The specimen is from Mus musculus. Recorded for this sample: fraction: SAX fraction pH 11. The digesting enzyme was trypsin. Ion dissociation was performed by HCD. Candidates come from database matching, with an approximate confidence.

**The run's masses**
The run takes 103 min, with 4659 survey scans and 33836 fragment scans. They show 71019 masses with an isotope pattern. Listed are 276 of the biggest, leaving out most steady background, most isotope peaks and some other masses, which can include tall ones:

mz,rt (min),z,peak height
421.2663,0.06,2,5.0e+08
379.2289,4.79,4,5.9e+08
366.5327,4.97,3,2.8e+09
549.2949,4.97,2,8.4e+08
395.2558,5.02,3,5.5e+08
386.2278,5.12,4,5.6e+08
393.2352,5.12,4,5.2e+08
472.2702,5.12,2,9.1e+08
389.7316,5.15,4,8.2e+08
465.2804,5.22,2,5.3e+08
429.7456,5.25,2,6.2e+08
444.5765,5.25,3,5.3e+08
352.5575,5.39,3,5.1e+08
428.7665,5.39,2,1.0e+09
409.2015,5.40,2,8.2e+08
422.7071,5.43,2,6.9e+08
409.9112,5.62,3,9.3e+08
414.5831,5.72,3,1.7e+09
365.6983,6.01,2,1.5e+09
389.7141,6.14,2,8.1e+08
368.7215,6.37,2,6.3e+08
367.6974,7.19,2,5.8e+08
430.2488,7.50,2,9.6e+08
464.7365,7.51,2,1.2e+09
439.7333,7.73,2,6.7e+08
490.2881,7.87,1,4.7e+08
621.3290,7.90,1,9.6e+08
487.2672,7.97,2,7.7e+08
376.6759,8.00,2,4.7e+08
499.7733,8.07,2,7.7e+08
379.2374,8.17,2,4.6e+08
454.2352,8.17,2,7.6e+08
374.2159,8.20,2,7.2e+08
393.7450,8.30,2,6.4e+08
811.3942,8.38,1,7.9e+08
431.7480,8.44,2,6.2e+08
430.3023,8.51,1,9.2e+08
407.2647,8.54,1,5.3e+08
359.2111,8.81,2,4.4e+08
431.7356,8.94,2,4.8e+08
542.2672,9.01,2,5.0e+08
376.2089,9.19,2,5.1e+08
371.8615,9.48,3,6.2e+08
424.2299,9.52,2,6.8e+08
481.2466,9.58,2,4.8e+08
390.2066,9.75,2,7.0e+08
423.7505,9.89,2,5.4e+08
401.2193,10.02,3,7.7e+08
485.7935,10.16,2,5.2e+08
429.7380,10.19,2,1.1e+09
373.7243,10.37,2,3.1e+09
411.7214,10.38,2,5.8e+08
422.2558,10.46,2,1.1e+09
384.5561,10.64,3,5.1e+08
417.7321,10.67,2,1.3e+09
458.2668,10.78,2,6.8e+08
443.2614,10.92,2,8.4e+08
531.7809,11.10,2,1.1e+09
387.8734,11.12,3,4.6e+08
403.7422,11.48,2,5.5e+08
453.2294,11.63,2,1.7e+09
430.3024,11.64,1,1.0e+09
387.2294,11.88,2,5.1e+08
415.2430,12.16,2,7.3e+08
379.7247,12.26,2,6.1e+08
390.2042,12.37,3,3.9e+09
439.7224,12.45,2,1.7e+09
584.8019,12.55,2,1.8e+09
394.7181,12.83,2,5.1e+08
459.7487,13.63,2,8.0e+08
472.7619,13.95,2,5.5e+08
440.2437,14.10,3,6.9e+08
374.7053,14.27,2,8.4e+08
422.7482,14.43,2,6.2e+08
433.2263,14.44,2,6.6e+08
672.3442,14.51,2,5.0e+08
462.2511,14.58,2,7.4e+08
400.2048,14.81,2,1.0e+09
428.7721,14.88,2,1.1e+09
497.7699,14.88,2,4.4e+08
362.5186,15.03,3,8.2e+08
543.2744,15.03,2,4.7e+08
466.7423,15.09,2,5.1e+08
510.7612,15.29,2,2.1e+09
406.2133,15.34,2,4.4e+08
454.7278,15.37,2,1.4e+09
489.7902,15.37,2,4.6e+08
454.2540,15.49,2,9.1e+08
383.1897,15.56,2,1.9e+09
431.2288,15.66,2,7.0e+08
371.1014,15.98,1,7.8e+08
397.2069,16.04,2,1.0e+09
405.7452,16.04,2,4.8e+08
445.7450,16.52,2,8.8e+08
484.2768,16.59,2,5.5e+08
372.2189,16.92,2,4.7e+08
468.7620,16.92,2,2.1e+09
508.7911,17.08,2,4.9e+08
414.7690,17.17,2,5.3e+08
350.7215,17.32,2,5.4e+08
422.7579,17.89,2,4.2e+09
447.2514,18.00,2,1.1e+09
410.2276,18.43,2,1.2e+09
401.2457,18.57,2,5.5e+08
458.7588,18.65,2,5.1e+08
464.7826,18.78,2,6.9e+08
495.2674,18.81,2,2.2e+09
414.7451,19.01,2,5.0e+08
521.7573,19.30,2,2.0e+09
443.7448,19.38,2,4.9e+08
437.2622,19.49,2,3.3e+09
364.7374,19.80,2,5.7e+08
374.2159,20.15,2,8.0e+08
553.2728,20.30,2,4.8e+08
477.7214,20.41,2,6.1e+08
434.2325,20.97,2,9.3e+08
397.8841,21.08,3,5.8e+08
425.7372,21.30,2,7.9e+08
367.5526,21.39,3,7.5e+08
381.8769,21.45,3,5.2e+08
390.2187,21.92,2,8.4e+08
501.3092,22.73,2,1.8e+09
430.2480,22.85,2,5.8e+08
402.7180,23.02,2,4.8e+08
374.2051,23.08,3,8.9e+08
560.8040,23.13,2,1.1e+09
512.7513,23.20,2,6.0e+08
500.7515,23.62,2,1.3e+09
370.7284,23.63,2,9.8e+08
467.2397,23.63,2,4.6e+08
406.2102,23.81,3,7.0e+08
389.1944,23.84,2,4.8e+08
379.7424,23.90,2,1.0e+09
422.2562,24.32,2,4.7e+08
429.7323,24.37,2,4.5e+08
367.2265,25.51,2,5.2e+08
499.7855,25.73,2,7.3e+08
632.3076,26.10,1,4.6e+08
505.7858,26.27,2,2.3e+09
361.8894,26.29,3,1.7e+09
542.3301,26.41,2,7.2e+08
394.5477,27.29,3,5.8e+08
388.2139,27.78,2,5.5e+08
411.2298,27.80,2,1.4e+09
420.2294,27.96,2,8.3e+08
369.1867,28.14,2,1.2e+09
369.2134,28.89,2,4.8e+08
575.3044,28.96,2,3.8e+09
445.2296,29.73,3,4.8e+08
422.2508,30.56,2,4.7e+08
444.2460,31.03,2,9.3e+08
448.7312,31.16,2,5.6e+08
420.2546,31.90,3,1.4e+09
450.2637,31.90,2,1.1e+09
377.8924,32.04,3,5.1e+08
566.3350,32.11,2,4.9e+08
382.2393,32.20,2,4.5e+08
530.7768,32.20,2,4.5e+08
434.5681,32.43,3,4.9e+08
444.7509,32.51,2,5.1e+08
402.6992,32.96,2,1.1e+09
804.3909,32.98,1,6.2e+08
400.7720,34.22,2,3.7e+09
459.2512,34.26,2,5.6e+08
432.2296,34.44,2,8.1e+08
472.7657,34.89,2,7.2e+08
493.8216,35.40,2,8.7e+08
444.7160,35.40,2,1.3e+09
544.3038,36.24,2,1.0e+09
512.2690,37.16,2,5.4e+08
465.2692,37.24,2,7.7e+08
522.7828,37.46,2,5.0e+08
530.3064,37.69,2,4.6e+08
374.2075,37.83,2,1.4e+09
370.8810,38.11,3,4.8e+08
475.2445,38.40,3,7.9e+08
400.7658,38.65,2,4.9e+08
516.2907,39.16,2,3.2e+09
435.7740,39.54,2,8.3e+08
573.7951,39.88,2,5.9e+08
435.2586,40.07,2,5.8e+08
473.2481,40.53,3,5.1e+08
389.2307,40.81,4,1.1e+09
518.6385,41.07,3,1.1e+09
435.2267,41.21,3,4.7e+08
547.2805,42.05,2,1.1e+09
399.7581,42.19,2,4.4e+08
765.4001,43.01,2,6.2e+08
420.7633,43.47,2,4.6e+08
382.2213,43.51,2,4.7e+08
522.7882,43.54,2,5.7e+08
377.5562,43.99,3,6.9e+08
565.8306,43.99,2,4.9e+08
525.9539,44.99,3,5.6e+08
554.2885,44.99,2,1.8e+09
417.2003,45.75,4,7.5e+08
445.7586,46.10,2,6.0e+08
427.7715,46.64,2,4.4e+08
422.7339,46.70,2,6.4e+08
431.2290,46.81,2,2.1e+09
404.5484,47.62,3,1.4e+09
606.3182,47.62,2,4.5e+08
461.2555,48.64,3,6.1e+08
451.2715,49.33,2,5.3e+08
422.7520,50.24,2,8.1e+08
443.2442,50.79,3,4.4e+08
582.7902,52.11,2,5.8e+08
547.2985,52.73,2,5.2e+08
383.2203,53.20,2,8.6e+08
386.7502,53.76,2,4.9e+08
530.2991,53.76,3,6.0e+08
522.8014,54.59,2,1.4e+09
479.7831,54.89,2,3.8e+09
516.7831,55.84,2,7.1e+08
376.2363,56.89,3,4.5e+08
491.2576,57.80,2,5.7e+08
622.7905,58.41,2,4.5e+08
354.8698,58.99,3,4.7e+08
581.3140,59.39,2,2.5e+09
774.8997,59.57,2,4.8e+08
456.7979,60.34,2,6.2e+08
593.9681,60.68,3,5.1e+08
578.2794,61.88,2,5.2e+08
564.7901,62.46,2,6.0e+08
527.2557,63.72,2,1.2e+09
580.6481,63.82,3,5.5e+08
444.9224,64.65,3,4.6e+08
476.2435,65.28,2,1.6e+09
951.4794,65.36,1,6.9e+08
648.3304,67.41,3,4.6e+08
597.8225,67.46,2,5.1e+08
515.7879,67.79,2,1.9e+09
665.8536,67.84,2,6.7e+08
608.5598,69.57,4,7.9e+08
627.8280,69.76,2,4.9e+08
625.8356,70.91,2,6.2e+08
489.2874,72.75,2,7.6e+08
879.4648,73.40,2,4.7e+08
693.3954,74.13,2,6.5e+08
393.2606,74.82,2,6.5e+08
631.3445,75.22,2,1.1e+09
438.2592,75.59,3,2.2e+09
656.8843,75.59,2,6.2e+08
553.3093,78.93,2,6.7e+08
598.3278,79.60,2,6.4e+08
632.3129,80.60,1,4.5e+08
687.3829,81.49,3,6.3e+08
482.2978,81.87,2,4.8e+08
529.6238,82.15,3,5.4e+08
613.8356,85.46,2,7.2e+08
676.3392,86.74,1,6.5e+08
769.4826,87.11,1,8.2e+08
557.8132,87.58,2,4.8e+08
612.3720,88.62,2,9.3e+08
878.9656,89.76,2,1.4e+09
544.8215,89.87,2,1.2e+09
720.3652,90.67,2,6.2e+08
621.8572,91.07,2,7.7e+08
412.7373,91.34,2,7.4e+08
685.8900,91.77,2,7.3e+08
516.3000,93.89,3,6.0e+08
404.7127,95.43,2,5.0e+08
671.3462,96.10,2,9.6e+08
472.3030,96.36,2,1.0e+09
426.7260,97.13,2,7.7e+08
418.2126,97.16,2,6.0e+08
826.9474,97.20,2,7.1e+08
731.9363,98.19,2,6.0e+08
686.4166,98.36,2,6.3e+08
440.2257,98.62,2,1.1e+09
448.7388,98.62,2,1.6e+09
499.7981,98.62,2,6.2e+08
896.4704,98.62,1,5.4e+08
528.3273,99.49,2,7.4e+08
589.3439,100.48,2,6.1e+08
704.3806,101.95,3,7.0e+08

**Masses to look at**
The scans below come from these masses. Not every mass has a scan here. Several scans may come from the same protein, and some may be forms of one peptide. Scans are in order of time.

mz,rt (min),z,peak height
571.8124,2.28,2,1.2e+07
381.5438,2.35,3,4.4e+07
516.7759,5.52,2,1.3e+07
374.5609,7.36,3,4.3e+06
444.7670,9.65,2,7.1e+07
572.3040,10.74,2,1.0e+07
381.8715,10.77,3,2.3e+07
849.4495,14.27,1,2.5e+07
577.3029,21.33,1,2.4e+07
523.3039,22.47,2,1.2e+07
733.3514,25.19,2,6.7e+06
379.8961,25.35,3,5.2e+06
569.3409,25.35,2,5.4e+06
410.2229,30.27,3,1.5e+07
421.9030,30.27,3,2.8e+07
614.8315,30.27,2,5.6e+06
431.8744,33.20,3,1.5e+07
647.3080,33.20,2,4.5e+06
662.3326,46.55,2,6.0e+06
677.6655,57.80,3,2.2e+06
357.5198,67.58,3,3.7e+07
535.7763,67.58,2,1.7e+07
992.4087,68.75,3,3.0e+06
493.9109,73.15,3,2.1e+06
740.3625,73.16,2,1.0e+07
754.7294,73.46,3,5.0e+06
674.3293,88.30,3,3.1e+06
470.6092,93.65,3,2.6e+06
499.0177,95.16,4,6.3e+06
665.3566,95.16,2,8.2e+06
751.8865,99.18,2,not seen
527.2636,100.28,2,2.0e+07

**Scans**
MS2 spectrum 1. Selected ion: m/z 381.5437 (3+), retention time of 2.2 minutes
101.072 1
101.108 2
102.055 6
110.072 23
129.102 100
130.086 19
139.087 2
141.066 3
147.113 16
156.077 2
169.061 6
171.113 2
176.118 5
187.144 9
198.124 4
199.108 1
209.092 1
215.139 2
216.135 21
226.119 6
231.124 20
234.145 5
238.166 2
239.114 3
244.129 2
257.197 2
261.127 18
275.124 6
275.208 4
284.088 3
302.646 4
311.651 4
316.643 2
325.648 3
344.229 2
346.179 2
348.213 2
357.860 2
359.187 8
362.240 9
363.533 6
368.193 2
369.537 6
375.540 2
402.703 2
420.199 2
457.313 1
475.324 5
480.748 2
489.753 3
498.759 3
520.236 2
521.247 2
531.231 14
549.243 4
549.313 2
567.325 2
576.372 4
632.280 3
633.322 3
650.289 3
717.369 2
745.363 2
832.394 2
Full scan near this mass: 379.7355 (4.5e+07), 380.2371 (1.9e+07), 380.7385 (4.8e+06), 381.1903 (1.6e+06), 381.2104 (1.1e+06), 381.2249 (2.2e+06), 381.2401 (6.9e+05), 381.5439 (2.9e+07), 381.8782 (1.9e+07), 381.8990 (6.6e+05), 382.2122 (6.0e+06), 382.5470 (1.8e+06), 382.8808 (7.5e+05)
First choice: EGDKHTLSKK (prob. 99%)
Peak identities: 101.108 (imm. K); 102.055 (a1); 110.072 (imm. H); 129.102 (y1-H2O); 130.086 (y1-NH3); 147.113 (y1); 169.061 (b2-H2O); 238.166 (y4^2); 257.197 (y2-H2O); 275.124 (b5-H2O^2); 275.208 (y2); 284.088 (b3-H2O); 325.648 (b6-H2O^2); 344.229 (y3-H2O); 348.213 (y6-H2O^2); 362.240 (y3); 375.540 (precursor-H2O^3); 457.313 (y4-H2O); 475.324 (y4); 489.753 (b9-H2O^2); 498.759 (b9^2); 549.243 (b5-H2O); 576.372 (y5); 650.289 (b6-H2O)

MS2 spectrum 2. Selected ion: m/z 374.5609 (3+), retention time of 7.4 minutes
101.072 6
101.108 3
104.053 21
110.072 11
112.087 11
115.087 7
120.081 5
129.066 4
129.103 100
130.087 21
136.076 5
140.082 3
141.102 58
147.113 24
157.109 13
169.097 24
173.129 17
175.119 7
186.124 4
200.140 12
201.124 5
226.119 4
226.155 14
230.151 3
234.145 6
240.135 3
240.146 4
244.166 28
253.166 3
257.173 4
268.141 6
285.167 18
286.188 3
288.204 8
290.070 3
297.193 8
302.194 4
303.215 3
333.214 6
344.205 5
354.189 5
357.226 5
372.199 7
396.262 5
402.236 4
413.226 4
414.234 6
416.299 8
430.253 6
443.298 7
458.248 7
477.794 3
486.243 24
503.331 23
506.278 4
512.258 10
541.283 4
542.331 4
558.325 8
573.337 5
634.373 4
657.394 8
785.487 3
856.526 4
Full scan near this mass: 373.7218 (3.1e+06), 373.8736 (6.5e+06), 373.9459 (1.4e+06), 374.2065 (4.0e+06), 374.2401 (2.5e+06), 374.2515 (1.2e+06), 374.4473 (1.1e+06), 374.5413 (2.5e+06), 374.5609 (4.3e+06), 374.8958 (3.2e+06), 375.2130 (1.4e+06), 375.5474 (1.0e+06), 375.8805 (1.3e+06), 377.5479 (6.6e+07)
First choice: PAPAKVDAKPK (prob. 99%)
Peak identities: 101.108 (imm. K); 129.103 (y1-H2O); 130.087 (y1-NH3); 141.102 (a2); 147.113 (y1); 169.097 (b2); 226.155 (y2-H2O); 240.135 (int. APA); 244.166 (y2); 297.193 (int. PAK); 396.262 (int. PAKV); 414.234 (int. AKVD); 443.298 (y4); 558.325 (y5); 657.394 (y6); 785.487 (y7); 856.526 (y8)

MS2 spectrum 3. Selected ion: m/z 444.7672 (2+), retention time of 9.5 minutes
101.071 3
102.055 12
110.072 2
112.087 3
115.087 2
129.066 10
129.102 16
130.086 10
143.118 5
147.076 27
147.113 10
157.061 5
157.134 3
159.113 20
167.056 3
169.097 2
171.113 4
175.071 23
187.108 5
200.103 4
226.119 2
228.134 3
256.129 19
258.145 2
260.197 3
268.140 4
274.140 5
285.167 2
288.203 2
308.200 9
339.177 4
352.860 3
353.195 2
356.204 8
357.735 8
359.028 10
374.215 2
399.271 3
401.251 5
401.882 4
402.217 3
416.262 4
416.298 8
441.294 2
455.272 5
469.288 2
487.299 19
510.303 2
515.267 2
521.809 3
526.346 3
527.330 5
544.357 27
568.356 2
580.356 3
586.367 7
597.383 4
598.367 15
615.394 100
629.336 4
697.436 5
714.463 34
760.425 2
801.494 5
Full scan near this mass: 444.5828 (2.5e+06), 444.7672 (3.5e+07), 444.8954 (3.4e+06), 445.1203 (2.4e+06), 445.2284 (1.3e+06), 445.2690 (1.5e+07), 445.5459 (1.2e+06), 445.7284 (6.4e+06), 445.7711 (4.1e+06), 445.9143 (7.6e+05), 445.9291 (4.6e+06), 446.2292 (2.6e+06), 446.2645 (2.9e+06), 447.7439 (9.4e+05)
First choice: SSVAQRLK (prob. 99%)
Peak identities: 101.071 (imm. Q); 112.087 (imm. R-NH3); 129.102 (y1-H2O); 130.086 (y1-NH3); 143.118 (int. VA-CO); 147.076 (a2); 147.113 (y1); 157.061 (b2-H2O); 159.113 (int. SV-CO); 169.097 (int. SV-H2O); 171.113 (int. VA); 175.071 (b2); 187.108 (int. SV); 200.103 (int. AQ); 256.129 (b3-H2O); 258.145 (int. SVA); 260.197 (y2); 274.140 (b3); 285.167 (int. QR); 308.200 (y5^2); 356.204 (int. AQR); 357.735 (y6^2); 399.271 (y3-NH3); 401.251 (y7^2); 416.298 (y3); 455.272 (int. VAQR); 469.288 (int. AQRL); 526.346 (y4-H2O); 527.330 (y4-NH3); 544.357 (y4); 598.367 (y5-NH3); 615.394 (y5); 629.336 (b6); 697.436 (y6-NH3); 714.463 (y6); 801.494 (y7)

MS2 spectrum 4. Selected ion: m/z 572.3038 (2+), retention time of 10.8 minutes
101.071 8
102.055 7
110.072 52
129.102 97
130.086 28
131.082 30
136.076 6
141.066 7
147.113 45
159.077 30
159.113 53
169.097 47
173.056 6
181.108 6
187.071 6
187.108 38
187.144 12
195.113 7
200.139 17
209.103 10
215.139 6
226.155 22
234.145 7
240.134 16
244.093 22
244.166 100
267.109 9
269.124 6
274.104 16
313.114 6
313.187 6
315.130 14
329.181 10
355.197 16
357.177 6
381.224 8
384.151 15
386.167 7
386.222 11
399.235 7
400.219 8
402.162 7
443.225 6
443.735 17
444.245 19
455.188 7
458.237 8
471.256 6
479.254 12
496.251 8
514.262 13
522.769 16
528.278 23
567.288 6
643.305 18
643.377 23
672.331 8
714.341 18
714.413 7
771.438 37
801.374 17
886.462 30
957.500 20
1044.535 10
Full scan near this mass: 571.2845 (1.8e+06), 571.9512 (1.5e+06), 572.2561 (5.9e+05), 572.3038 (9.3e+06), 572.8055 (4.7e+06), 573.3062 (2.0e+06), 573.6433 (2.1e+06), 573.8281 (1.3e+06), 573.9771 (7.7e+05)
First choice: VSADGAAKAEPK (prob. 99%)
Peak identities: 102.055 (imm. E); 129.102 (y1-H2O); 130.086 (y1-NH3); 131.082 (int. SA-CO); 141.066 (int. SA-H2O); 147.113 (y1); 159.077 (int. SA); 159.113 (a2); 169.097 (b2-H2O); 173.056 (int. DG); 187.071 (int. AD); 187.108 (b2); 200.139 (int. AK); 226.155 (y2-H2O); 240.134 (b3-H2O); 244.093 (int. ADG); 244.166 (y2); 274.104 (int. SAD); 313.187 (y6-H2O^2); 315.130 (int. ADGA); 329.181 (int. KAE); 355.197 (y3-H2O); 386.222 (y8^2); 400.219 (int. AKAE); 443.735 (y9^2); 444.245 (y4); 479.254 (y10^2); 522.769 (y11^2); 643.377 (y6); 714.413 (y7); 771.438 (y8); 886.462 (y9); 957.500 (y10); 1044.535 (y11)

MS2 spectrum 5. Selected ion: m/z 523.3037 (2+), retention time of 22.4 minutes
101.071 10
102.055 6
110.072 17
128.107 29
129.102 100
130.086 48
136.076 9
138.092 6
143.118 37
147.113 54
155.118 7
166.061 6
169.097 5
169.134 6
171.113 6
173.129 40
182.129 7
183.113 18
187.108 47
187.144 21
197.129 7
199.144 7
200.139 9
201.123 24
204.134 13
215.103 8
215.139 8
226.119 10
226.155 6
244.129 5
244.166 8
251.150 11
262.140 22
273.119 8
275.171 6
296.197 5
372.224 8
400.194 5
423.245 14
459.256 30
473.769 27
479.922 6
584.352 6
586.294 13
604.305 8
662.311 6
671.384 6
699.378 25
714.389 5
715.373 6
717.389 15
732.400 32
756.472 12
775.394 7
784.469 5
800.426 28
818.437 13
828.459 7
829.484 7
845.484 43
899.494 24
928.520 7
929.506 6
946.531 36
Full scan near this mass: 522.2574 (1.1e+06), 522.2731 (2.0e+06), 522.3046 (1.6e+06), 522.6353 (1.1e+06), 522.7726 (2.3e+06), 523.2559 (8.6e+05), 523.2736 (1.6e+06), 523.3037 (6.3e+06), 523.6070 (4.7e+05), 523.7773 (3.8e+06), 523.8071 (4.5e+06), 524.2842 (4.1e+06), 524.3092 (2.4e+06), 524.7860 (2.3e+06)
First choice: VTINRSLDK (prob. 99%)
Peak identities: 129.102 (y1-H2O); 130.086 (y1-NH3); 147.113 (y1); 173.129 (a2); 183.113 (b2-H2O); 187.144 (int. TI-CO); 197.129 (int. TI-H2O); 201.123 (b2); 215.139 (int. TI); 244.129 (y2-H2O); 262.140 (y2); 296.197 (b3-H2O); 423.245 (y7^2); 473.769 (y8^2); 584.352 (b5); 671.384 (b6); 714.389 (y6-H2O); 715.373 (y6-NH3); 732.400 (y6); 756.472 (a7); 784.469 (b7); 828.459 (y7-NH3); 845.484 (y7); 899.494 (b8); 928.520 (y8-H2O); 929.506 (y8-NH3); 946.531 (y8)

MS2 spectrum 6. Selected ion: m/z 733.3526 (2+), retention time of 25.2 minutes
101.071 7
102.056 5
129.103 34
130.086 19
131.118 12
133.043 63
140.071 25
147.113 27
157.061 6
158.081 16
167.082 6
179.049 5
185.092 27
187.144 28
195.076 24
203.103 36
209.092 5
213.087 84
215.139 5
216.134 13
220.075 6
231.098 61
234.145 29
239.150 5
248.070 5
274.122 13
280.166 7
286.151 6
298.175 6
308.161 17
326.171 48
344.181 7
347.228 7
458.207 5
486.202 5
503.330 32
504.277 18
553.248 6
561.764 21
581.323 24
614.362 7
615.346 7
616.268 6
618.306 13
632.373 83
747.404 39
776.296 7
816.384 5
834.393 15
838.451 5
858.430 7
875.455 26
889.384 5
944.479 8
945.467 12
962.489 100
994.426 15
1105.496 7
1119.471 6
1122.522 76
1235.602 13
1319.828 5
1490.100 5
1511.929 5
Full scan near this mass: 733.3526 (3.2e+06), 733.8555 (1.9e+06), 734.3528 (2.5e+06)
First choice: ETIC(cam)SQDERISK (prob. 99%)
Peak identities: 101.071 (imm. Q); 102.056 (a1); 129.103 (y1-H2O); 130.086 (y1-NH3); 133.043 (imm. C(cam)); 147.113 (y1); 187.144 (int. TI-CO); 203.103 (a2); 213.087 (b2-H2O); 215.139 (int. TI); 216.134 (y2-H2O); 220.075 (int. C(cam)S-CO); 231.098 (b2); 234.145 (y2); 248.070 (int. C(cam)S); 274.122 (int. IC(cam)); 286.151 (int. ER); 326.171 (b3-H2O); 344.181 (b3); 347.228 (y3); 486.202 (b4-H2O); 503.330 (y4); 553.248 (y9-NH3^2); 561.764 (y9^2); 614.362 (y5-H2O); 615.346 (y5-NH3); 618.306 (y10^2); 632.373 (y5); 747.404 (y6); 858.430 (y7-NH3); 875.455 (y7); 944.479 (y8-H2O); 945.467 (y8-NH3); 962.489 (y8); 1105.496 (y9-NH3); 1119.471 (b9); 1122.522 (y9); 1235.602 (y10)

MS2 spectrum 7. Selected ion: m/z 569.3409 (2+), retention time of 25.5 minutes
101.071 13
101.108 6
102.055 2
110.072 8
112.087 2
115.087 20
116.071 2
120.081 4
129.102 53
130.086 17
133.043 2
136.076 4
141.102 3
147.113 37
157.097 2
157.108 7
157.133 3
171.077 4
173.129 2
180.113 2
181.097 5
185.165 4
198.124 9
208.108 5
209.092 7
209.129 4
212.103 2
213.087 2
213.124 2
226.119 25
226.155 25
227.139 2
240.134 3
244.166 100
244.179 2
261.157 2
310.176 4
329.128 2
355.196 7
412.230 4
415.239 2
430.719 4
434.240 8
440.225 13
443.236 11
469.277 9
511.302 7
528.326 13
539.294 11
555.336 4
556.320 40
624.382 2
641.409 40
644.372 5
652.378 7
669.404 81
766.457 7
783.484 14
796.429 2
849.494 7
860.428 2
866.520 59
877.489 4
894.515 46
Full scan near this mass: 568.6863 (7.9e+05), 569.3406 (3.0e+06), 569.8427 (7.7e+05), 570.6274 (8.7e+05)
First choice: RQSAILPQPK (prob. 99%)
Peak identities: 101.071 (imm. Q); 101.108 (imm. K); 112.087 (imm. R-NH3); 129.102 (y1-H2O); 130.086 (y1-NH3); 147.113 (y1); 198.124 (int. PQ-CO); 226.119 (int. PQ); 226.155 (y2-H2O); 227.139 (y2-NH3); 244.166 (y2); 355.196 (y3-NH3); 415.239 (a4); 443.236 (b4); 469.277 (y4); 528.326 (a5); 539.294 (b5-NH3); 556.320 (b5); 641.409 (a6); 652.378 (b6-NH3); 669.404 (b6); 766.457 (b7); 866.520 (a8); 877.489 (b8-NH3); 894.515 (b8)

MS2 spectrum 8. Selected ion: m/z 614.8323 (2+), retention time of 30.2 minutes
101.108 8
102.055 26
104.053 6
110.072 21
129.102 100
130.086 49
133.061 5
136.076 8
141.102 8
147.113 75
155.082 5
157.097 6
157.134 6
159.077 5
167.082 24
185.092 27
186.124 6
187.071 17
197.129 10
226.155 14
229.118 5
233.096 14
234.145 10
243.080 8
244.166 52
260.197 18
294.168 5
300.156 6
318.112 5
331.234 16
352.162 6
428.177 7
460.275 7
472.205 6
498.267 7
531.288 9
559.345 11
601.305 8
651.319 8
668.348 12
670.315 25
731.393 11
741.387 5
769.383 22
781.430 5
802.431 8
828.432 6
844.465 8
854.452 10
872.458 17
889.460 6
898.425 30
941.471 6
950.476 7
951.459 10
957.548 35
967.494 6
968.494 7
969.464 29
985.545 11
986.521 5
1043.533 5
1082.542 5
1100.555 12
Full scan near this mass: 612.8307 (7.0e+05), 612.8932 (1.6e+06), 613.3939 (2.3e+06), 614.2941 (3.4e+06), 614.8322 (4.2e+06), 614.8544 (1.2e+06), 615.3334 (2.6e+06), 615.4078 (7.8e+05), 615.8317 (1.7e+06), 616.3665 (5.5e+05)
First choice: KGGPSAGDVEAIK (prob. 99%)
Peak identities: 101.108 (a1); 102.055 (imm. E); 129.102 (y1-H2O); 130.086 (y1-NH3); 147.113 (y1); 186.124 (b2); 260.197 (y2); 300.156 (int. VEA); 331.234 (y3); 428.177 (int. PSAGD); 460.275 (y4); 498.267 (b6); 559.345 (y5); 670.315 (b8); 731.393 (y7); 741.387 (a9); 769.383 (b9); 802.431 (y8); 889.460 (y9); 898.425 (b10); 941.471 (a11); 951.459 (b11-H2O); 969.464 (b11); 986.521 (y10); 1043.533 (y11); 1082.542 (b12); 1100.555 (y12)

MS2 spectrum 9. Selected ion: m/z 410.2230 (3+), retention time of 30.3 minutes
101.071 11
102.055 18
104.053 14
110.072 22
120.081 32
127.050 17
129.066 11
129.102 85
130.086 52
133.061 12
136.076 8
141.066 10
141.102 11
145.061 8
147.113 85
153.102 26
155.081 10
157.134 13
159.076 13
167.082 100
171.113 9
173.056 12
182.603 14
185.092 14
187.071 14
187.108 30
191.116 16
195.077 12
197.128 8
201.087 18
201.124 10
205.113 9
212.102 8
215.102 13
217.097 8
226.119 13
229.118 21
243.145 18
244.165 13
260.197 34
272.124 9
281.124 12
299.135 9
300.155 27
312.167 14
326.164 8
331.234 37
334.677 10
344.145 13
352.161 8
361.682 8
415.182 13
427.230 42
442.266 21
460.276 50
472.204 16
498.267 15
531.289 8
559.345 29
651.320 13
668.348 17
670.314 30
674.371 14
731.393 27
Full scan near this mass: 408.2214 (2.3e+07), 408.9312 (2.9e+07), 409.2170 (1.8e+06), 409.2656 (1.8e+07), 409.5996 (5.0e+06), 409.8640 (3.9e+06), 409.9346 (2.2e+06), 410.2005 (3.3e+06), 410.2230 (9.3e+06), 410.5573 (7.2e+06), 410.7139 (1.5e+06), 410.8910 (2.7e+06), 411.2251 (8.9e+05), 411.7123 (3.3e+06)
Same neutral mass as scan 8, in a different charge state and at about the same time. Recurring here: scan 8's b6, b8, y1, y2, y3, y4, y5 and y7.
First choice: KGGPSAGDVEAIK (prob. 99%)
Peak identities: 102.055 (imm. E); 129.102 (y1-H2O); 130.086 (y1-NH3); 147.113 (y1); 205.113 (b5-H2O^2); 212.102 (int. GGP); 226.119 (b3-NH3); 243.145 (b3); 260.197 (y2); 272.124 (int. GDV); 299.135 (int. GGPS); 300.155 (int. VEA); 331.234 (y3); 344.145 (int. DVE); 415.182 (int. DVEA); 427.230 (b5); 442.266 (y4-H2O); 460.276 (y4); 498.267 (b6); 559.345 (y5); 670.314 (b8); 674.371 (y6); 731.393 (y7)

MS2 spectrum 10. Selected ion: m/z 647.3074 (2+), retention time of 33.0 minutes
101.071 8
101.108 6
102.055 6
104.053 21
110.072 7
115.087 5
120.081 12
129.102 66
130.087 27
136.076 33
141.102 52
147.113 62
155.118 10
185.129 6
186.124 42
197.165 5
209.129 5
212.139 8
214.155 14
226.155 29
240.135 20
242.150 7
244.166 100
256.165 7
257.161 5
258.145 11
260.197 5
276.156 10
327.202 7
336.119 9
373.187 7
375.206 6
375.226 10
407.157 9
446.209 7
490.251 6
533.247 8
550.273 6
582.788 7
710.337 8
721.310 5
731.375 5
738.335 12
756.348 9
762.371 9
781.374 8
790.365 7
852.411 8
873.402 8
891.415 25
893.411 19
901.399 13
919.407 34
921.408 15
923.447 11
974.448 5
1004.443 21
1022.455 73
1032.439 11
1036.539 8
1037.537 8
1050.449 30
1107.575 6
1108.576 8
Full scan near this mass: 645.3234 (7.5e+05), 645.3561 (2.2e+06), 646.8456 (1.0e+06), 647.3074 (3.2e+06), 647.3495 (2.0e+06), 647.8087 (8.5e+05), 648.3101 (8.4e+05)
First choice: EPQRGMGYMPK (prob. 95%)
Peak identities: 101.071 (imm. Q); 101.108 (imm. K); 102.055 (a1); 104.053 (imm. M); 129.102 (y1-H2O); 130.087 (y1-NH3); 136.076 (imm. Y); 147.113 (y1); 226.155 (y2-H2O); 244.166 (y2); 375.206 (y3); 550.273 (b5-H2O); 582.788 (y10^2); 738.335 (b7-H2O); 756.348 (b7); 891.415 (a8); 901.399 (b8-H2O); 919.407 (b8); 1022.455 (a9); 1032.439 (b9-H2O); 1050.449 (b9)

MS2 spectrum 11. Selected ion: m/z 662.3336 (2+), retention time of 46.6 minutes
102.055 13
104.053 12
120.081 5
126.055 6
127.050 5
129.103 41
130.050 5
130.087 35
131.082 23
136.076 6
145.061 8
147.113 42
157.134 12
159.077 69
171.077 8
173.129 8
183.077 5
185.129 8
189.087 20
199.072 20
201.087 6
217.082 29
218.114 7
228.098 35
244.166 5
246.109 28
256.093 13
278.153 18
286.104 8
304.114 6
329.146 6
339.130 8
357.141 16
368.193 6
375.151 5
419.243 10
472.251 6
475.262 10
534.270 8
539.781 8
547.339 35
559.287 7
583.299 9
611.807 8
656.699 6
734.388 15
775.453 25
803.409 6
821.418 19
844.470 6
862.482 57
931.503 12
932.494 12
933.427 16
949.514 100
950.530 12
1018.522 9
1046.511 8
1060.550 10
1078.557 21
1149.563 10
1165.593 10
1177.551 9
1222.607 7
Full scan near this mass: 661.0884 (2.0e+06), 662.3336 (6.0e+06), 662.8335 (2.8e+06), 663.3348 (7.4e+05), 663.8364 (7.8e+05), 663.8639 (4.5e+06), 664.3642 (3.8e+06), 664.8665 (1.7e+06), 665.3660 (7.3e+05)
First choice: TGSESSIDRLMK (prob. 99%)
Peak identities: 102.055 (imm. E); 104.053 (imm. M); 127.050 (int. GS-H2O); 129.103 (y1-H2O); 130.087 (y1-NH3); 131.082 (a2); 145.061 (int. GS); 147.113 (y1); 159.077 (b2); 189.087 (int. SE-CO); 199.072 (int. SE-H2O); 217.082 (int. SE); 218.114 (a3); 228.098 (b3-H2O); 246.109 (b3); 278.153 (y2); 286.104 (int. SES-H2O); 304.114 (int. SES); 357.141 (b4-H2O); 375.151 (b4); 472.251 (int. SIDR); 475.262 (y8^2); 539.781 (y9^2); 547.339 (y4); 583.299 (y10^2); 611.807 (y11^2); 775.453 (y6); 844.470 (y7-H2O); 862.482 (y7); 931.503 (y8-H2O); 932.494 (y8-NH3); 933.427 (b9); 949.514 (y8); 1018.522 (a10); 1046.511 (b10); 1060.550 (y9-H2O); 1078.557 (y9); 1149.563 (a11); 1165.593 (y10); 1177.551 (b11); 1222.607 (y11)

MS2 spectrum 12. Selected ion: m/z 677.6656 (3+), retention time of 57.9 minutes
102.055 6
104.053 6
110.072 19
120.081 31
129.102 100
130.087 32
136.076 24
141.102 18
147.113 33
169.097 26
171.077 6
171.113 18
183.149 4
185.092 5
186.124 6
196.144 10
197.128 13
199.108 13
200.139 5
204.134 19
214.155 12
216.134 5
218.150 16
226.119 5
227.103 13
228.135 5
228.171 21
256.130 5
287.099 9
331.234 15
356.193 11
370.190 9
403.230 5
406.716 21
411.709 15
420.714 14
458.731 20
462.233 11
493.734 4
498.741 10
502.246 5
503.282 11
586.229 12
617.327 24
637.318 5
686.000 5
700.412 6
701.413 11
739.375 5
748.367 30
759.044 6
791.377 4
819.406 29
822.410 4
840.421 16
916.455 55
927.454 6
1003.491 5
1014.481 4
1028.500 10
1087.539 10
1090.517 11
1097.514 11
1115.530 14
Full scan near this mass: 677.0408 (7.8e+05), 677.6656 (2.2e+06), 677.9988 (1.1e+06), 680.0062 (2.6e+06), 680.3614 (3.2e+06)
First choice: TPEERNLTSSPAMNGDLAK (prob. 99%)
Peak identities: 102.055 (imm. E); 104.053 (imm. M); 129.102 (y1-H2O); 130.087 (y1-NH3); 141.102 (int. PA-CO); 147.113 (y1); 169.097 (int. PA); 171.113 (a2); 185.092 (int. SP); 199.108 (b2); 200.139 (y2-H2O); 218.150 (y2); 227.103 (int. PE); 228.135 (int. NL); 256.130 (int. SPA); 287.099 (int. NGD); 331.234 (y3); 411.709 (b7-H2O^2); 420.714 (b7^2); 458.731 (y9^2); 462.233 (b8-H2O^2); 493.734 (y10-NH3^2); 502.246 (y10^2); 503.282 (y5); 586.229 (int. PAMNGD); 617.327 (y6); 739.375 (int. PEERNL); 748.367 (y7); 819.406 (y8); 822.410 (b7-H2O); 840.421 (b7); 916.455 (y9); 1003.491 (y10); 1028.500 (b9); 1087.539 (a10); 1090.517 (y11); 1097.514 (b10-H2O); 1115.530 (b10)

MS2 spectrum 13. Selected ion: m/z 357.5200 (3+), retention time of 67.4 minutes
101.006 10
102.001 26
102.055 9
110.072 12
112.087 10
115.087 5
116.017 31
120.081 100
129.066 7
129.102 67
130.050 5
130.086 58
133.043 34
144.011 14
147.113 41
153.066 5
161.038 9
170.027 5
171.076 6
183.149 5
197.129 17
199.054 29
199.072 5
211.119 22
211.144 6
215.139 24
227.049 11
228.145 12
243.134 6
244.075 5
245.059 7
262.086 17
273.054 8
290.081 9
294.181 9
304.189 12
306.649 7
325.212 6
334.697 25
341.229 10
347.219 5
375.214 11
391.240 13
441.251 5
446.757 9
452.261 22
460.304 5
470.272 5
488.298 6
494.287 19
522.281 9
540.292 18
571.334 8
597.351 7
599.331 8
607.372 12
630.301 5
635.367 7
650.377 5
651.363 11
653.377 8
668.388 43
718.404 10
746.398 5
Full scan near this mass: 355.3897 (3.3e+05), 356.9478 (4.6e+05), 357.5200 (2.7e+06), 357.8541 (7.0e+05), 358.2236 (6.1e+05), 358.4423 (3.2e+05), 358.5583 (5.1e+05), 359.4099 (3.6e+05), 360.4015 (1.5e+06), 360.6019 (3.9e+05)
First choice: C(cam)EIARFFK (prob. 99%)
Peak identities: 102.055 (imm. E); 112.087 (imm. R-NH3); 120.081 (imm. F); 129.102 (y1-H2O); 130.086 (y1-NH3); 133.043 (a1); 147.113 (y1); 215.139 (int. EI-CO); 228.145 (int. AR); 243.134 (int. EI); 262.086 (a2); 290.081 (b2); 294.181 (y2); 306.649 (b5-H2O^2); 334.697 (y5^2); 341.229 (int. IAR); 375.214 (int. ARF); 391.240 (y6^2); 441.251 (y3); 446.757 (y7-H2O^2); 470.272 (int. EIAR); 488.298 (int. IARF); 522.281 (int. ARFF); 597.351 (y4); 630.301 (b5); 651.363 (y5-NH3); 668.388 (y5)

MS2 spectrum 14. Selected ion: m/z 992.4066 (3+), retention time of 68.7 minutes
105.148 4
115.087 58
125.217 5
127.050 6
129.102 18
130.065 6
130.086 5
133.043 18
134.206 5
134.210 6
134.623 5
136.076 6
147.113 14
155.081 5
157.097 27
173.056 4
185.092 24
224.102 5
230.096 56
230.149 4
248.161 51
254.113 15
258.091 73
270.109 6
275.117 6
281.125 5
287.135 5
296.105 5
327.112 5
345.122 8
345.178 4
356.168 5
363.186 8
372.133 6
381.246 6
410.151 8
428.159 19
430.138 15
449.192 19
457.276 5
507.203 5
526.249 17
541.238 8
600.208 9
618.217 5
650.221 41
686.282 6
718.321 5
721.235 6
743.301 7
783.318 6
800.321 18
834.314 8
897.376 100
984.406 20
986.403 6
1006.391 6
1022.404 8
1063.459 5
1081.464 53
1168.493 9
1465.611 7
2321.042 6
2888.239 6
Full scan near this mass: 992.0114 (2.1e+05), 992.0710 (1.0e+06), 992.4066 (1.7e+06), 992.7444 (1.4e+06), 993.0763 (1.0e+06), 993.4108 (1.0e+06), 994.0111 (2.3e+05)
First choice: GDPC(cam)STIC(cam)C(cam)REDLNGASPSPGGC(cam)YDTK as its M+1 isotope (prob. 60%) or GDPC(cam)STIC(cam)C(cam)REDLN(deam)GASPSPGGC(cam)YDTK (prob. 40%)
A deamidated peptide is hard to tell from a heavier isotope of the unmodified one.
Peak identities for the first candidate: 129.102 (y1-H2O); 130.086 (y1-NH3); 133.043 (imm. C(cam)); 136.076 (imm. Y); 147.113 (y1); 155.081 (int. PG); 157.097 (int. SP-CO); 173.056 (b2); 185.092 (int. SP); 230.096 (int. PC(cam)-CO); 230.149 (y2-H2O); 248.161 (y2); 258.091 (int. PC(cam)); 270.109 (b3); 327.112 (int. PC(cam)S-H2O); 345.122 (int. PC(cam)S); 345.178 (y3-H2O); 363.186 (y3); 372.133 (int. PGGC(cam)); 430.138 (b4); 449.192 (y8^2); 526.249 (y4); 541.238 (y10^2); 600.208 (b6-H2O); 618.217 (b6); 650.221 (int. PGGC(cam)YD); 686.282 (y5); 743.301 (y6); 800.321 (y7); 897.376 (y8); 984.406 (y9); 986.403 (precursor-NH3^3); 1063.459 (y10-H2O); 1081.464 (y10); 1168.493 (y11)

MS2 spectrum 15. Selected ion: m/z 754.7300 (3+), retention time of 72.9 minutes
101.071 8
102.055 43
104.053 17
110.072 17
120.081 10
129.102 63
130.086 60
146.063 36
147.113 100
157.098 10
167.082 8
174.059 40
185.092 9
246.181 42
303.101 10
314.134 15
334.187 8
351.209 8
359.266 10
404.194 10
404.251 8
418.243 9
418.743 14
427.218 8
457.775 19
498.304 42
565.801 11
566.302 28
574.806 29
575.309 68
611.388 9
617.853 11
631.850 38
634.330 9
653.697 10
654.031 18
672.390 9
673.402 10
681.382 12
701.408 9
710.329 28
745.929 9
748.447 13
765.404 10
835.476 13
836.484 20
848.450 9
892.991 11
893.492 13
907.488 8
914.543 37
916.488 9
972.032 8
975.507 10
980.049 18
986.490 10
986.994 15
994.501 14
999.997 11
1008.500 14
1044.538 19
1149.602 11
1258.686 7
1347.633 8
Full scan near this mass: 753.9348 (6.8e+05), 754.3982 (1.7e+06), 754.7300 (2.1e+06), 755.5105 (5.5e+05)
First choice: (carb)-MEPPRGPPVSGAEPSRAVGTVK (prob. 35%)
Peak identities: 102.055 (imm. E); 104.053 (imm. M); 129.102 (y1-H2O); 130.086 (y1-NH3); 147.113 (y1); 246.181 (y2); 314.134 (int. EPS); 404.251 (y4); 457.775 (y9^2); 653.697 (y20^3); 654.031 (y20^3 isotope); 914.543 (y9); 980.049 (y20^2); 986.490 (b9-H2O); 999.997 (b20-H2O^2); 1258.686 (y13)

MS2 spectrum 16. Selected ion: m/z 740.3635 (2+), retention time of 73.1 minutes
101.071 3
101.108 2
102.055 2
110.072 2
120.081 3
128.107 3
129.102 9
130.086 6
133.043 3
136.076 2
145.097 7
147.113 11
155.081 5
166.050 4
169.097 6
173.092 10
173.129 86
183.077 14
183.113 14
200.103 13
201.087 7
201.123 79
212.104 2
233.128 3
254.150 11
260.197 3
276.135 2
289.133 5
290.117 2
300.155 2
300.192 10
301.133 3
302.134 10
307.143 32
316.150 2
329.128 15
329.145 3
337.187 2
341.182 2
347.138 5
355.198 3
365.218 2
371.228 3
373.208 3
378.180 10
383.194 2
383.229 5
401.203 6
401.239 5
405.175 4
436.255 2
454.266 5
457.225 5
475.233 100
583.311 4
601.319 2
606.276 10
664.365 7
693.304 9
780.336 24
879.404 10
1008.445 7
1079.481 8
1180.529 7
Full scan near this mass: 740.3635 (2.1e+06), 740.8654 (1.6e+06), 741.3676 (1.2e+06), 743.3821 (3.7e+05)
First choice: SIVTAEVSSMPAC(cam)K (prob. 99%)
Peak identities: 101.108 (imm. K); 102.055 (imm. E); 129.102 (y1-H2O); 130.086 (y1-NH3); 133.043 (imm. C(cam)); 145.097 (int. TA-CO); 147.113 (y1); 155.081 (int. TA-H2O); 169.097 (int. PA); 173.092 (int. TA); 173.129 (a2); 183.077 (int. AE-H2O); 183.113 (b2-H2O); 201.087 (int. AE); 201.123 (b2); 289.133 (y2-H2O); 290.117 (y2-NH3); 300.155 (int. AEV); 300.192 (b3); 302.134 (int. TAE); 307.143 (y2); 316.150 (int. EVS); 329.128 (int. PAC(cam)); 378.180 (y3); 383.229 (b4-H2O); 401.203 (int. VTAE); 401.239 (b4); 454.266 (b5-H2O); 457.225 (y4-H2O); 475.233 (y4); 583.311 (b6-H2O); 601.319 (b6); 606.276 (y5); 693.304 (y6); 780.336 (y7); 879.404 (y8); 1008.445 (y9); 1079.481 (y10); 1180.529 (y11)

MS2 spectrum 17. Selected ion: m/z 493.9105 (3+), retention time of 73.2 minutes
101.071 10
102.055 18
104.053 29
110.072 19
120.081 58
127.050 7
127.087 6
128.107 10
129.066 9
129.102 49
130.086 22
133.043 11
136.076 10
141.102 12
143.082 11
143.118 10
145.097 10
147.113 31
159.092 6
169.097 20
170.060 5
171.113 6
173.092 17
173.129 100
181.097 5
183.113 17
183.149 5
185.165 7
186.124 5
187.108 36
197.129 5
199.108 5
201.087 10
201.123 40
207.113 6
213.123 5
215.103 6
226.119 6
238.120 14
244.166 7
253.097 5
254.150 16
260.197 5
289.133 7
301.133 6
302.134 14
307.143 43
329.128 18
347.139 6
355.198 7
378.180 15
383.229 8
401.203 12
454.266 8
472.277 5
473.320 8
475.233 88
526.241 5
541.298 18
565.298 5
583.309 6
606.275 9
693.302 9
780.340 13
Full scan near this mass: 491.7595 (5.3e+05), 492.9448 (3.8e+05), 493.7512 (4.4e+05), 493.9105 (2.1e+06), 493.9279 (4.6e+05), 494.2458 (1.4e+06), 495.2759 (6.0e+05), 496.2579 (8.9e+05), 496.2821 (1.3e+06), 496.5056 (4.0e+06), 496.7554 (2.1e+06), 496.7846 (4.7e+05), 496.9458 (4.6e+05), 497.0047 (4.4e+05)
The same neutral mass as scan 16, in a different charge state and at about the same time. The peaks in common include scan 16's b2, y1, y2, y3, y4, y5, y6 and y7.
First choice: SIVTAEVSSMPAC(cam)K (prob. 99%)
Peak identities: 102.055 (imm. E); 104.053 (imm. M); 129.102 (y1-H2O); 130.086 (y1-NH3); 133.043 (imm. C(cam)); 141.102 (int. PA-CO); 145.097 (int. TA-CO); 147.113 (y1); 169.097 (int. PA); 173.092 (int. TA); 173.129 (a2); 183.113 (b2-H2O); 187.108 (int. VS); 201.087 (int. AE); 201.123 (b2); 238.120 (y4^2); 289.133 (y2-H2O); 302.134 (int. TAE); 307.143 (y2); 329.128 (int. PAC(cam)); 378.180 (y3); 383.229 (b4-H2O); 401.203 (int. VTAE); 454.266 (b5-H2O); 472.277 (b5); 475.233 (y4); 583.309 (b6-H2O); 606.275 (y5); 693.302 (y6); 780.340 (y7)

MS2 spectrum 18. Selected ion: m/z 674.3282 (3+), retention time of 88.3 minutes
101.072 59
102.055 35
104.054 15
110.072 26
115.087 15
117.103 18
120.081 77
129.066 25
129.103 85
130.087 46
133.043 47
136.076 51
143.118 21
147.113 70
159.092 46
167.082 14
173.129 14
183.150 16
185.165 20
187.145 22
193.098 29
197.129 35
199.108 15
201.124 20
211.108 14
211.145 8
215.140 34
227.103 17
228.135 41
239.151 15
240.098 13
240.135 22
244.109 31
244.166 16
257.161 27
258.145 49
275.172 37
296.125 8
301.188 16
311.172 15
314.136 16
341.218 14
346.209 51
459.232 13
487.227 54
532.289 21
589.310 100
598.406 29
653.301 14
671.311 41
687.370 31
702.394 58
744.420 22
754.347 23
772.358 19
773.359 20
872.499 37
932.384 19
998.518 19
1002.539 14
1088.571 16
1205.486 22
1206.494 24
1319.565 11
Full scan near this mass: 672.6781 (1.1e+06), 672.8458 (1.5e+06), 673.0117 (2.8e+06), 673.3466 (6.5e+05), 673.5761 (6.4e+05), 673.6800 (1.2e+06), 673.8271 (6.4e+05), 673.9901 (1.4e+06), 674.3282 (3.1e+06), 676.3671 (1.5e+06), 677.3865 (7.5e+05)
First choice: DRQSPSTC(cam)SEGLLGWAQK as its M+1 isotope (prob. 90%)
Peak identities: 101.072 (imm. Q); 102.055 (imm. E); 129.103 (y1-H2O); 130.087 (y1-NH3); 133.043 (imm. C(cam)); 147.113 (y1); 159.092 (imm. W); 257.161 (y2-H2O); 258.145 (y2-NH3); 275.172 (y2); 341.218 (int. GLLG); 346.209 (y3); 459.232 (a4); 487.227 (b4); 532.289 (y4); 589.310 (y5); 653.301 (b6-H2O); 671.311 (b6); 702.394 (y6); 754.347 (b7-H2O); 772.358 (b7); 773.359 (b7 isotope); 872.499 (y8); 932.384 (b8); 1088.571 (y10); 1205.486 (b11); 1206.494 (b11 isotope)

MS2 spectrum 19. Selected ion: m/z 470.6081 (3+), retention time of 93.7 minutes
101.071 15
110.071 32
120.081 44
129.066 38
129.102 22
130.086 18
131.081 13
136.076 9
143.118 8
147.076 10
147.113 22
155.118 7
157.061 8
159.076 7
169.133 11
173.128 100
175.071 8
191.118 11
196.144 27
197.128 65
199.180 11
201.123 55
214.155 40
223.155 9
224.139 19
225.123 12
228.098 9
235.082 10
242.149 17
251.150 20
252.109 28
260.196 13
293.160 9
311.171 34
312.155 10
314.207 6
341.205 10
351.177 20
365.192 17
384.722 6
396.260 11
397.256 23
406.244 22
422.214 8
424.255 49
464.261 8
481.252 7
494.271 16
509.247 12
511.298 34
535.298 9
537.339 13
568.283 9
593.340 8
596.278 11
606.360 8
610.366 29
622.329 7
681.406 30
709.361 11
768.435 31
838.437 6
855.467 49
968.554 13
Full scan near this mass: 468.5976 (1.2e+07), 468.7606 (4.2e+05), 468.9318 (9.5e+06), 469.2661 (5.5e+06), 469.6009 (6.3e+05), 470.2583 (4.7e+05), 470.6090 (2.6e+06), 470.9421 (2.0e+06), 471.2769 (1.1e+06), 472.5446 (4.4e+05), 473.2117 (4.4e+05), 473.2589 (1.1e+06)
First choice: QISLLSSAVNHLK (prob. 99%)
Peak identities: 101.071 (a1); 110.071 (imm. H); 129.102 (y1-H2O); 130.086 (y1-NH3); 131.081 (int. SA-CO); 147.076 (int. SS-CO); 147.113 (y1); 157.061 (int. SS-H2O); 159.076 (int. SA); 173.128 (int. IS-CO); 175.071 (int. SS); 201.123 (int. IS); 214.155 (a2); 223.155 (int. HL-CO); 224.139 (b2-H2O); 225.123 (b2-NH3); 242.149 (b2); 251.150 (int. HL); 252.109 (int. NH); 260.196 (y2); 311.171 (b3-H2O); 312.155 (b3-NH3); 314.207 (int. ISL); 341.205 (y6^2); 351.177 (int. VNH); 365.192 (int. NHL); 384.722 (y7^2); 397.256 (y3); 422.214 (int. AVNH); 424.255 (b4-H2O); 464.261 (int. VNHL); 494.271 (y4-NH3); 511.298 (y4); 537.339 (b5-H2O); 593.340 (y5-NH3); 610.366 (y5); 681.406 (y6); 768.435 (y7); 838.437 (y8-NH3); 855.467 (y8); 968.554 (y9)

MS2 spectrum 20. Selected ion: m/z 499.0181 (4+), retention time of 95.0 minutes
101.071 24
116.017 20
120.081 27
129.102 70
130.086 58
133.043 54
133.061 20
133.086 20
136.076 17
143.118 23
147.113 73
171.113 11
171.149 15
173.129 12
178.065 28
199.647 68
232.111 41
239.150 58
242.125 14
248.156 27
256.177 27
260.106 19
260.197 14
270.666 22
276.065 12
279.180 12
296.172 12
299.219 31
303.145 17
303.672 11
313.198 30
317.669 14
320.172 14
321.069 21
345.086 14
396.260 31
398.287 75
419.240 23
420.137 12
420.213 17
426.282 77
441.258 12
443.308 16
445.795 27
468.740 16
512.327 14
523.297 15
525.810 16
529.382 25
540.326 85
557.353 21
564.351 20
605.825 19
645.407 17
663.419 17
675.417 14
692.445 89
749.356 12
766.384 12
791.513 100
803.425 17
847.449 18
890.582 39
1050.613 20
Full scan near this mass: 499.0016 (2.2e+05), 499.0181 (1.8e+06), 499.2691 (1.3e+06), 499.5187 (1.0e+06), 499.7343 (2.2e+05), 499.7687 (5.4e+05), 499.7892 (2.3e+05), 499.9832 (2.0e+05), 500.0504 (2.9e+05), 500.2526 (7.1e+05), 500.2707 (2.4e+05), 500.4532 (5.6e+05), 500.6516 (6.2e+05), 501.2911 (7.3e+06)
First choice: VRGLNQDC(cam)C(cam)VVYRLIK (prob. 99%)
Peak identities: 101.071 (imm. Q); 120.081 (b2-NH3^2); 129.102 (y1-H2O); 130.086 (y1-NH3); 133.043 (imm. C(cam)); 136.076 (imm. Y); 143.118 (int. GL-CO); 147.113 (y1); 171.113 (int. GL); 232.111 (int. C(cam)V-CO); 239.150 (b2-NH3); 256.177 (b2); 260.106 (int. C(cam)V); 260.197 (y2); 270.666 (b5^2); 276.065 (int. DC(cam)); 296.172 (b3-NH3); 313.198 (b3); 320.172 (int. YR); 321.069 (int. C(cam)C(cam)); 396.260 (y6^2); 398.287 (a4); 419.240 (int. VYR); 420.137 (int. C(cam)C(cam)V); 426.282 (b4); 441.258 (int. RGLN); 445.795 (y7^2); 512.327 (a5); 523.297 (b5-NH3); 525.810 (y8^2); 529.382 (y4); 540.326 (b5); 605.825 (y9^2); 675.417 (y5-NH3); 692.445 (y5); 766.384 (b7-NH3); 791.513 (y6); 890.582 (y7); 1050.613 (y8)

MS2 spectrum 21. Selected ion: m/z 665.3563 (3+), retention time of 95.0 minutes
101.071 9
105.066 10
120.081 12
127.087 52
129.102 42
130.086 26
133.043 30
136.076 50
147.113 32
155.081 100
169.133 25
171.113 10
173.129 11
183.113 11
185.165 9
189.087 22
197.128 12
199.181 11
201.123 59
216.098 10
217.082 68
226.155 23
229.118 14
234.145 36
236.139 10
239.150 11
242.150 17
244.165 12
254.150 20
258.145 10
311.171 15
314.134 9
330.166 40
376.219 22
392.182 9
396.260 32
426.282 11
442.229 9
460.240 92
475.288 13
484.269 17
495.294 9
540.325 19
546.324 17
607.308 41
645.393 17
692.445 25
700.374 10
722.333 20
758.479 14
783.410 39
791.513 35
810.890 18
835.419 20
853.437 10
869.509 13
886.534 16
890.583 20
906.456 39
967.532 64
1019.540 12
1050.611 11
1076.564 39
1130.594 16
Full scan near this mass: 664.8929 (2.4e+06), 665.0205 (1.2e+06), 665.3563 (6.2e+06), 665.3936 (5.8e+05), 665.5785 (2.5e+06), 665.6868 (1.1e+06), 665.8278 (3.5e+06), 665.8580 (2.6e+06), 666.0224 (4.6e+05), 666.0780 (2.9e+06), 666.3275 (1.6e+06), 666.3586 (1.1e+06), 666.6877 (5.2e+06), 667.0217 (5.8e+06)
First choice: VRGLNQDC(cam)C(cam)VVYRLIK as its M+1 isotope (prob. 99%)
Peak identities: 101.071 (imm. Q); 120.081 (b2-NH3^2); 129.102 (y1-H2O); 130.086 (y1-NH3); 133.043 (imm. C(cam)); 136.076 (imm. Y); 147.113 (y1); 239.150 (b2-NH3); 396.260 (y6^2); 426.282 (b4); 540.325 (b5); 692.445 (y5); 783.410 (b7); 791.513 (y6); 810.890 (b13^2); 890.583 (y7); 1050.611 (y8)

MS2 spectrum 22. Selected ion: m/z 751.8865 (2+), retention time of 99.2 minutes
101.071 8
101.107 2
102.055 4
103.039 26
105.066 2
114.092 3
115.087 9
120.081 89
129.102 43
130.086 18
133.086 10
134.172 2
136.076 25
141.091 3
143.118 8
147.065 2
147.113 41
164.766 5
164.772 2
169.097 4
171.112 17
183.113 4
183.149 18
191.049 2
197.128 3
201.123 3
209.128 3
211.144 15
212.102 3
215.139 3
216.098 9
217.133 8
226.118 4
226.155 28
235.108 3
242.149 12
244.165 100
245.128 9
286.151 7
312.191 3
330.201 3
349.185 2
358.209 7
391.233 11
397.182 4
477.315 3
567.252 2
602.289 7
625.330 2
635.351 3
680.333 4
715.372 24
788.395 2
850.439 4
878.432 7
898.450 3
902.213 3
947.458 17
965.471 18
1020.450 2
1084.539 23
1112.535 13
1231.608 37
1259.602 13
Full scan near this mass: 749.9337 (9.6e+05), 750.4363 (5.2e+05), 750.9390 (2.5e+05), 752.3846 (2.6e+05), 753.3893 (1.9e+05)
First choice: (ac)-SRQSTLYSFFPK (prob. 99%)
Peak identities: 101.071 (imm. Q); 101.107 (imm. K); 102.055 (a1); 120.081 (imm. F); 129.102 (y1-H2O); 130.086 (y1-NH3); 136.076 (imm. Y); 147.113 (y1); 197.128 (int. TL-H2O); 215.139 (int. TL); 216.098 (int. QS); 217.133 (int. FP-CO); 226.155 (y2-H2O); 235.108 (int. SF); 244.165 (y2); 245.128 (int. FP); 286.151 (b2); 349.185 (b6-H2O^2); 391.233 (y3); 397.182 (b3-NH3); 602.289 (b5); 625.330 (y5); 715.372 (b6); 788.395 (y6); 850.439 (a7); 878.432 (b7); 947.458 (b8-H2O); 965.471 (b8); 1084.539 (a9); 1112.535 (b9); 1231.608 (a10); 1259.602 (b10)

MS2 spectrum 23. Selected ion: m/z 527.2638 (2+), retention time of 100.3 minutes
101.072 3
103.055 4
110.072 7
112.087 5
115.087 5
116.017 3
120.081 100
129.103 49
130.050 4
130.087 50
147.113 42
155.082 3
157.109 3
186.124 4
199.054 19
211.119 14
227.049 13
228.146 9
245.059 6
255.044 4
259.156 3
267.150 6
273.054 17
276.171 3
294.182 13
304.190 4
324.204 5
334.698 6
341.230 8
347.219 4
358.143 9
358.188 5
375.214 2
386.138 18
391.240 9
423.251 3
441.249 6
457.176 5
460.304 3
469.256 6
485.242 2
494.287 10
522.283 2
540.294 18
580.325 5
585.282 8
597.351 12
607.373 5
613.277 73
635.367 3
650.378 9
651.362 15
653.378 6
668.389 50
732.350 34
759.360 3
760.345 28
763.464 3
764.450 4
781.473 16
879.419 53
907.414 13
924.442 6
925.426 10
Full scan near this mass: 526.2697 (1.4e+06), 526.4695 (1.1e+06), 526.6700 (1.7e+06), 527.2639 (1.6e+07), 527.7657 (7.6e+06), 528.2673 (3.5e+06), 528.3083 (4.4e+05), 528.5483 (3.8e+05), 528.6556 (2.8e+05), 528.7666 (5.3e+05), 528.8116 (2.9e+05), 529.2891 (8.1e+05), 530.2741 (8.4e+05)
Compared with scan 13, this peptide measures about 17.03 Da lighter. Recurring here: that scan's y1, y2, y3, y4, y5, y5^2 and y6^2. Shifted by that mass: that scan's b2 to 273.054, b5 to 613.277.
First choice: C(pyrocam)EIARFFK (prob. 75%)
Peak identities: 112.087 (imm. R-NH3); 116.017 (a1); 120.081 (imm. F); 129.103 (y1-H2O); 130.087 (y1-NH3); 147.113 (y1); 228.146 (int. AR); 245.059 (a2); 255.044 (b2-H2O); 273.054 (b2); 276.171 (y2-H2O); 294.182 (y2); 334.698 (y5^2); 341.230 (int. IAR); 358.143 (a3); 375.214 (int. ARF); 386.138 (b3); 391.240 (y6^2); 441.249 (y3); 457.176 (b4); 522.283 (int. ARFF); 580.325 (y4-NH3); 585.282 (a5); 597.351 (y4); 613.277 (b5); 651.362 (y5-NH3); 668.389 (y5); 732.350 (a6); 760.345 (b6); 764.450 (y6-NH3); 781.473 (y6); 879.419 (a7); 907.414 (b7)

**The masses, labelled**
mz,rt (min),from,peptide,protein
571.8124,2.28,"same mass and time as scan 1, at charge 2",EGDKHTLSKK,S100a6
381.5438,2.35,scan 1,EGDKHTLSKK,S100a6
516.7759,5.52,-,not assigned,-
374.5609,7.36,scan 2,PAPAKVDAKPK,Hmgn1
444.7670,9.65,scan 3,SSVAQRLK,Coasy
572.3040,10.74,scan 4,VSADGAAKAEPK,Hmgn1
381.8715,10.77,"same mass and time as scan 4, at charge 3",VSADGAAKAEPK,Hmgn1
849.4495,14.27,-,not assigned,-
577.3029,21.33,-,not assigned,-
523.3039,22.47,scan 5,VTINRSLDK,Plbd1
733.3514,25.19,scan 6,ETIC(cam)SQDERISK,Coro1c
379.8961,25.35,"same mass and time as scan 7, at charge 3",RQSAILPQPK,Set
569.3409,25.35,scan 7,RQSAILPQPK,Set
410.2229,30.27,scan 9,KGGPSAGDVEAIK,Snrpa1
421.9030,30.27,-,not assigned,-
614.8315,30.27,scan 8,KGGPSAGDVEAIK,Snrpa1
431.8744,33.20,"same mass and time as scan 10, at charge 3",EPQRGMGYMPK,Coro1c
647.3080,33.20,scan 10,EPQRGMGYMPK,Coro1c
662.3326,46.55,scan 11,TGSESSIDRLMK,Copg1
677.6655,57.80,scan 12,TPEERNLTSSPAMNGDLAK,Tnks1bp1
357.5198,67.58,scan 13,C(cam)EIARFFK,Coro1c
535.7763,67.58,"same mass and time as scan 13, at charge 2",C(cam)EIARFFK,Coro1c
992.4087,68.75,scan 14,GDPC(cam)STIC(cam)C(cam)REDLNGASPSPGGC(cam)YDTK as its M+1 isotope (uncertain),Plbd1
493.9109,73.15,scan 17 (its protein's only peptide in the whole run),SIVTAEVSSMPAC(cam)K,Trappc6b (rests on one peptide)
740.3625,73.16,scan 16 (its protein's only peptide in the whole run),SIVTAEVSSMPAC(cam)K,Trappc6b (rests on one peptide)
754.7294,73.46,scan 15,(carb)-MEPPRGPPVSGAEPSRAVGTVK (only a guess),"Araf, if the peptide is right"
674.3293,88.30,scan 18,DRQSPSTC(cam)SEGLLGWAQK as its M+1 isotope,Tnks1bp1
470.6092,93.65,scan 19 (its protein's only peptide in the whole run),QISLLSSAVNHLK,Efcab14 (rests on one peptide)
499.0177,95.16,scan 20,VRGLNQDC(cam)C(cam)VVYRLIK,Araf
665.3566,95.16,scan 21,VRGLNQDC(cam)C(cam)VVYRLIK as its M+1 isotope,Araf
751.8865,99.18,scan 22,(ac)-SRQSTLYSFFPK,Msh6
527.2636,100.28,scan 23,C(pyrocam)EIARFFK (uncertain),"Coro1c, if the peptide is right"

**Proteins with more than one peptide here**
- Scans 2 and 4: 2 peptides of Non-histone chromosomal protein HMG-14 (Hmgn1, P18608). These scans cover residues 6-17 and 27-37 of its 96 residues.
- Scans 5 and 14: 2 peptides of Phospholipase B-like 1 (Plbd1, Q8VCI0). These scans cover residues 364-372 and 468-494 of its 550 residues.
- Scans 6, 10 and 13: 3 peptides of Coronin-1C (Coro1c, Q9WUM4). These scans cover residues 312-322, 330-337 and 453-464 of its 474 residues. Scan 23 may belong here too.
- Scans 12 and 18: 2 peptides of 182 kDa tankyrase-1-binding protein (Tnks1bp1, P58871). These scans cover residues 238-256 and 710-727 of its 1720 residues.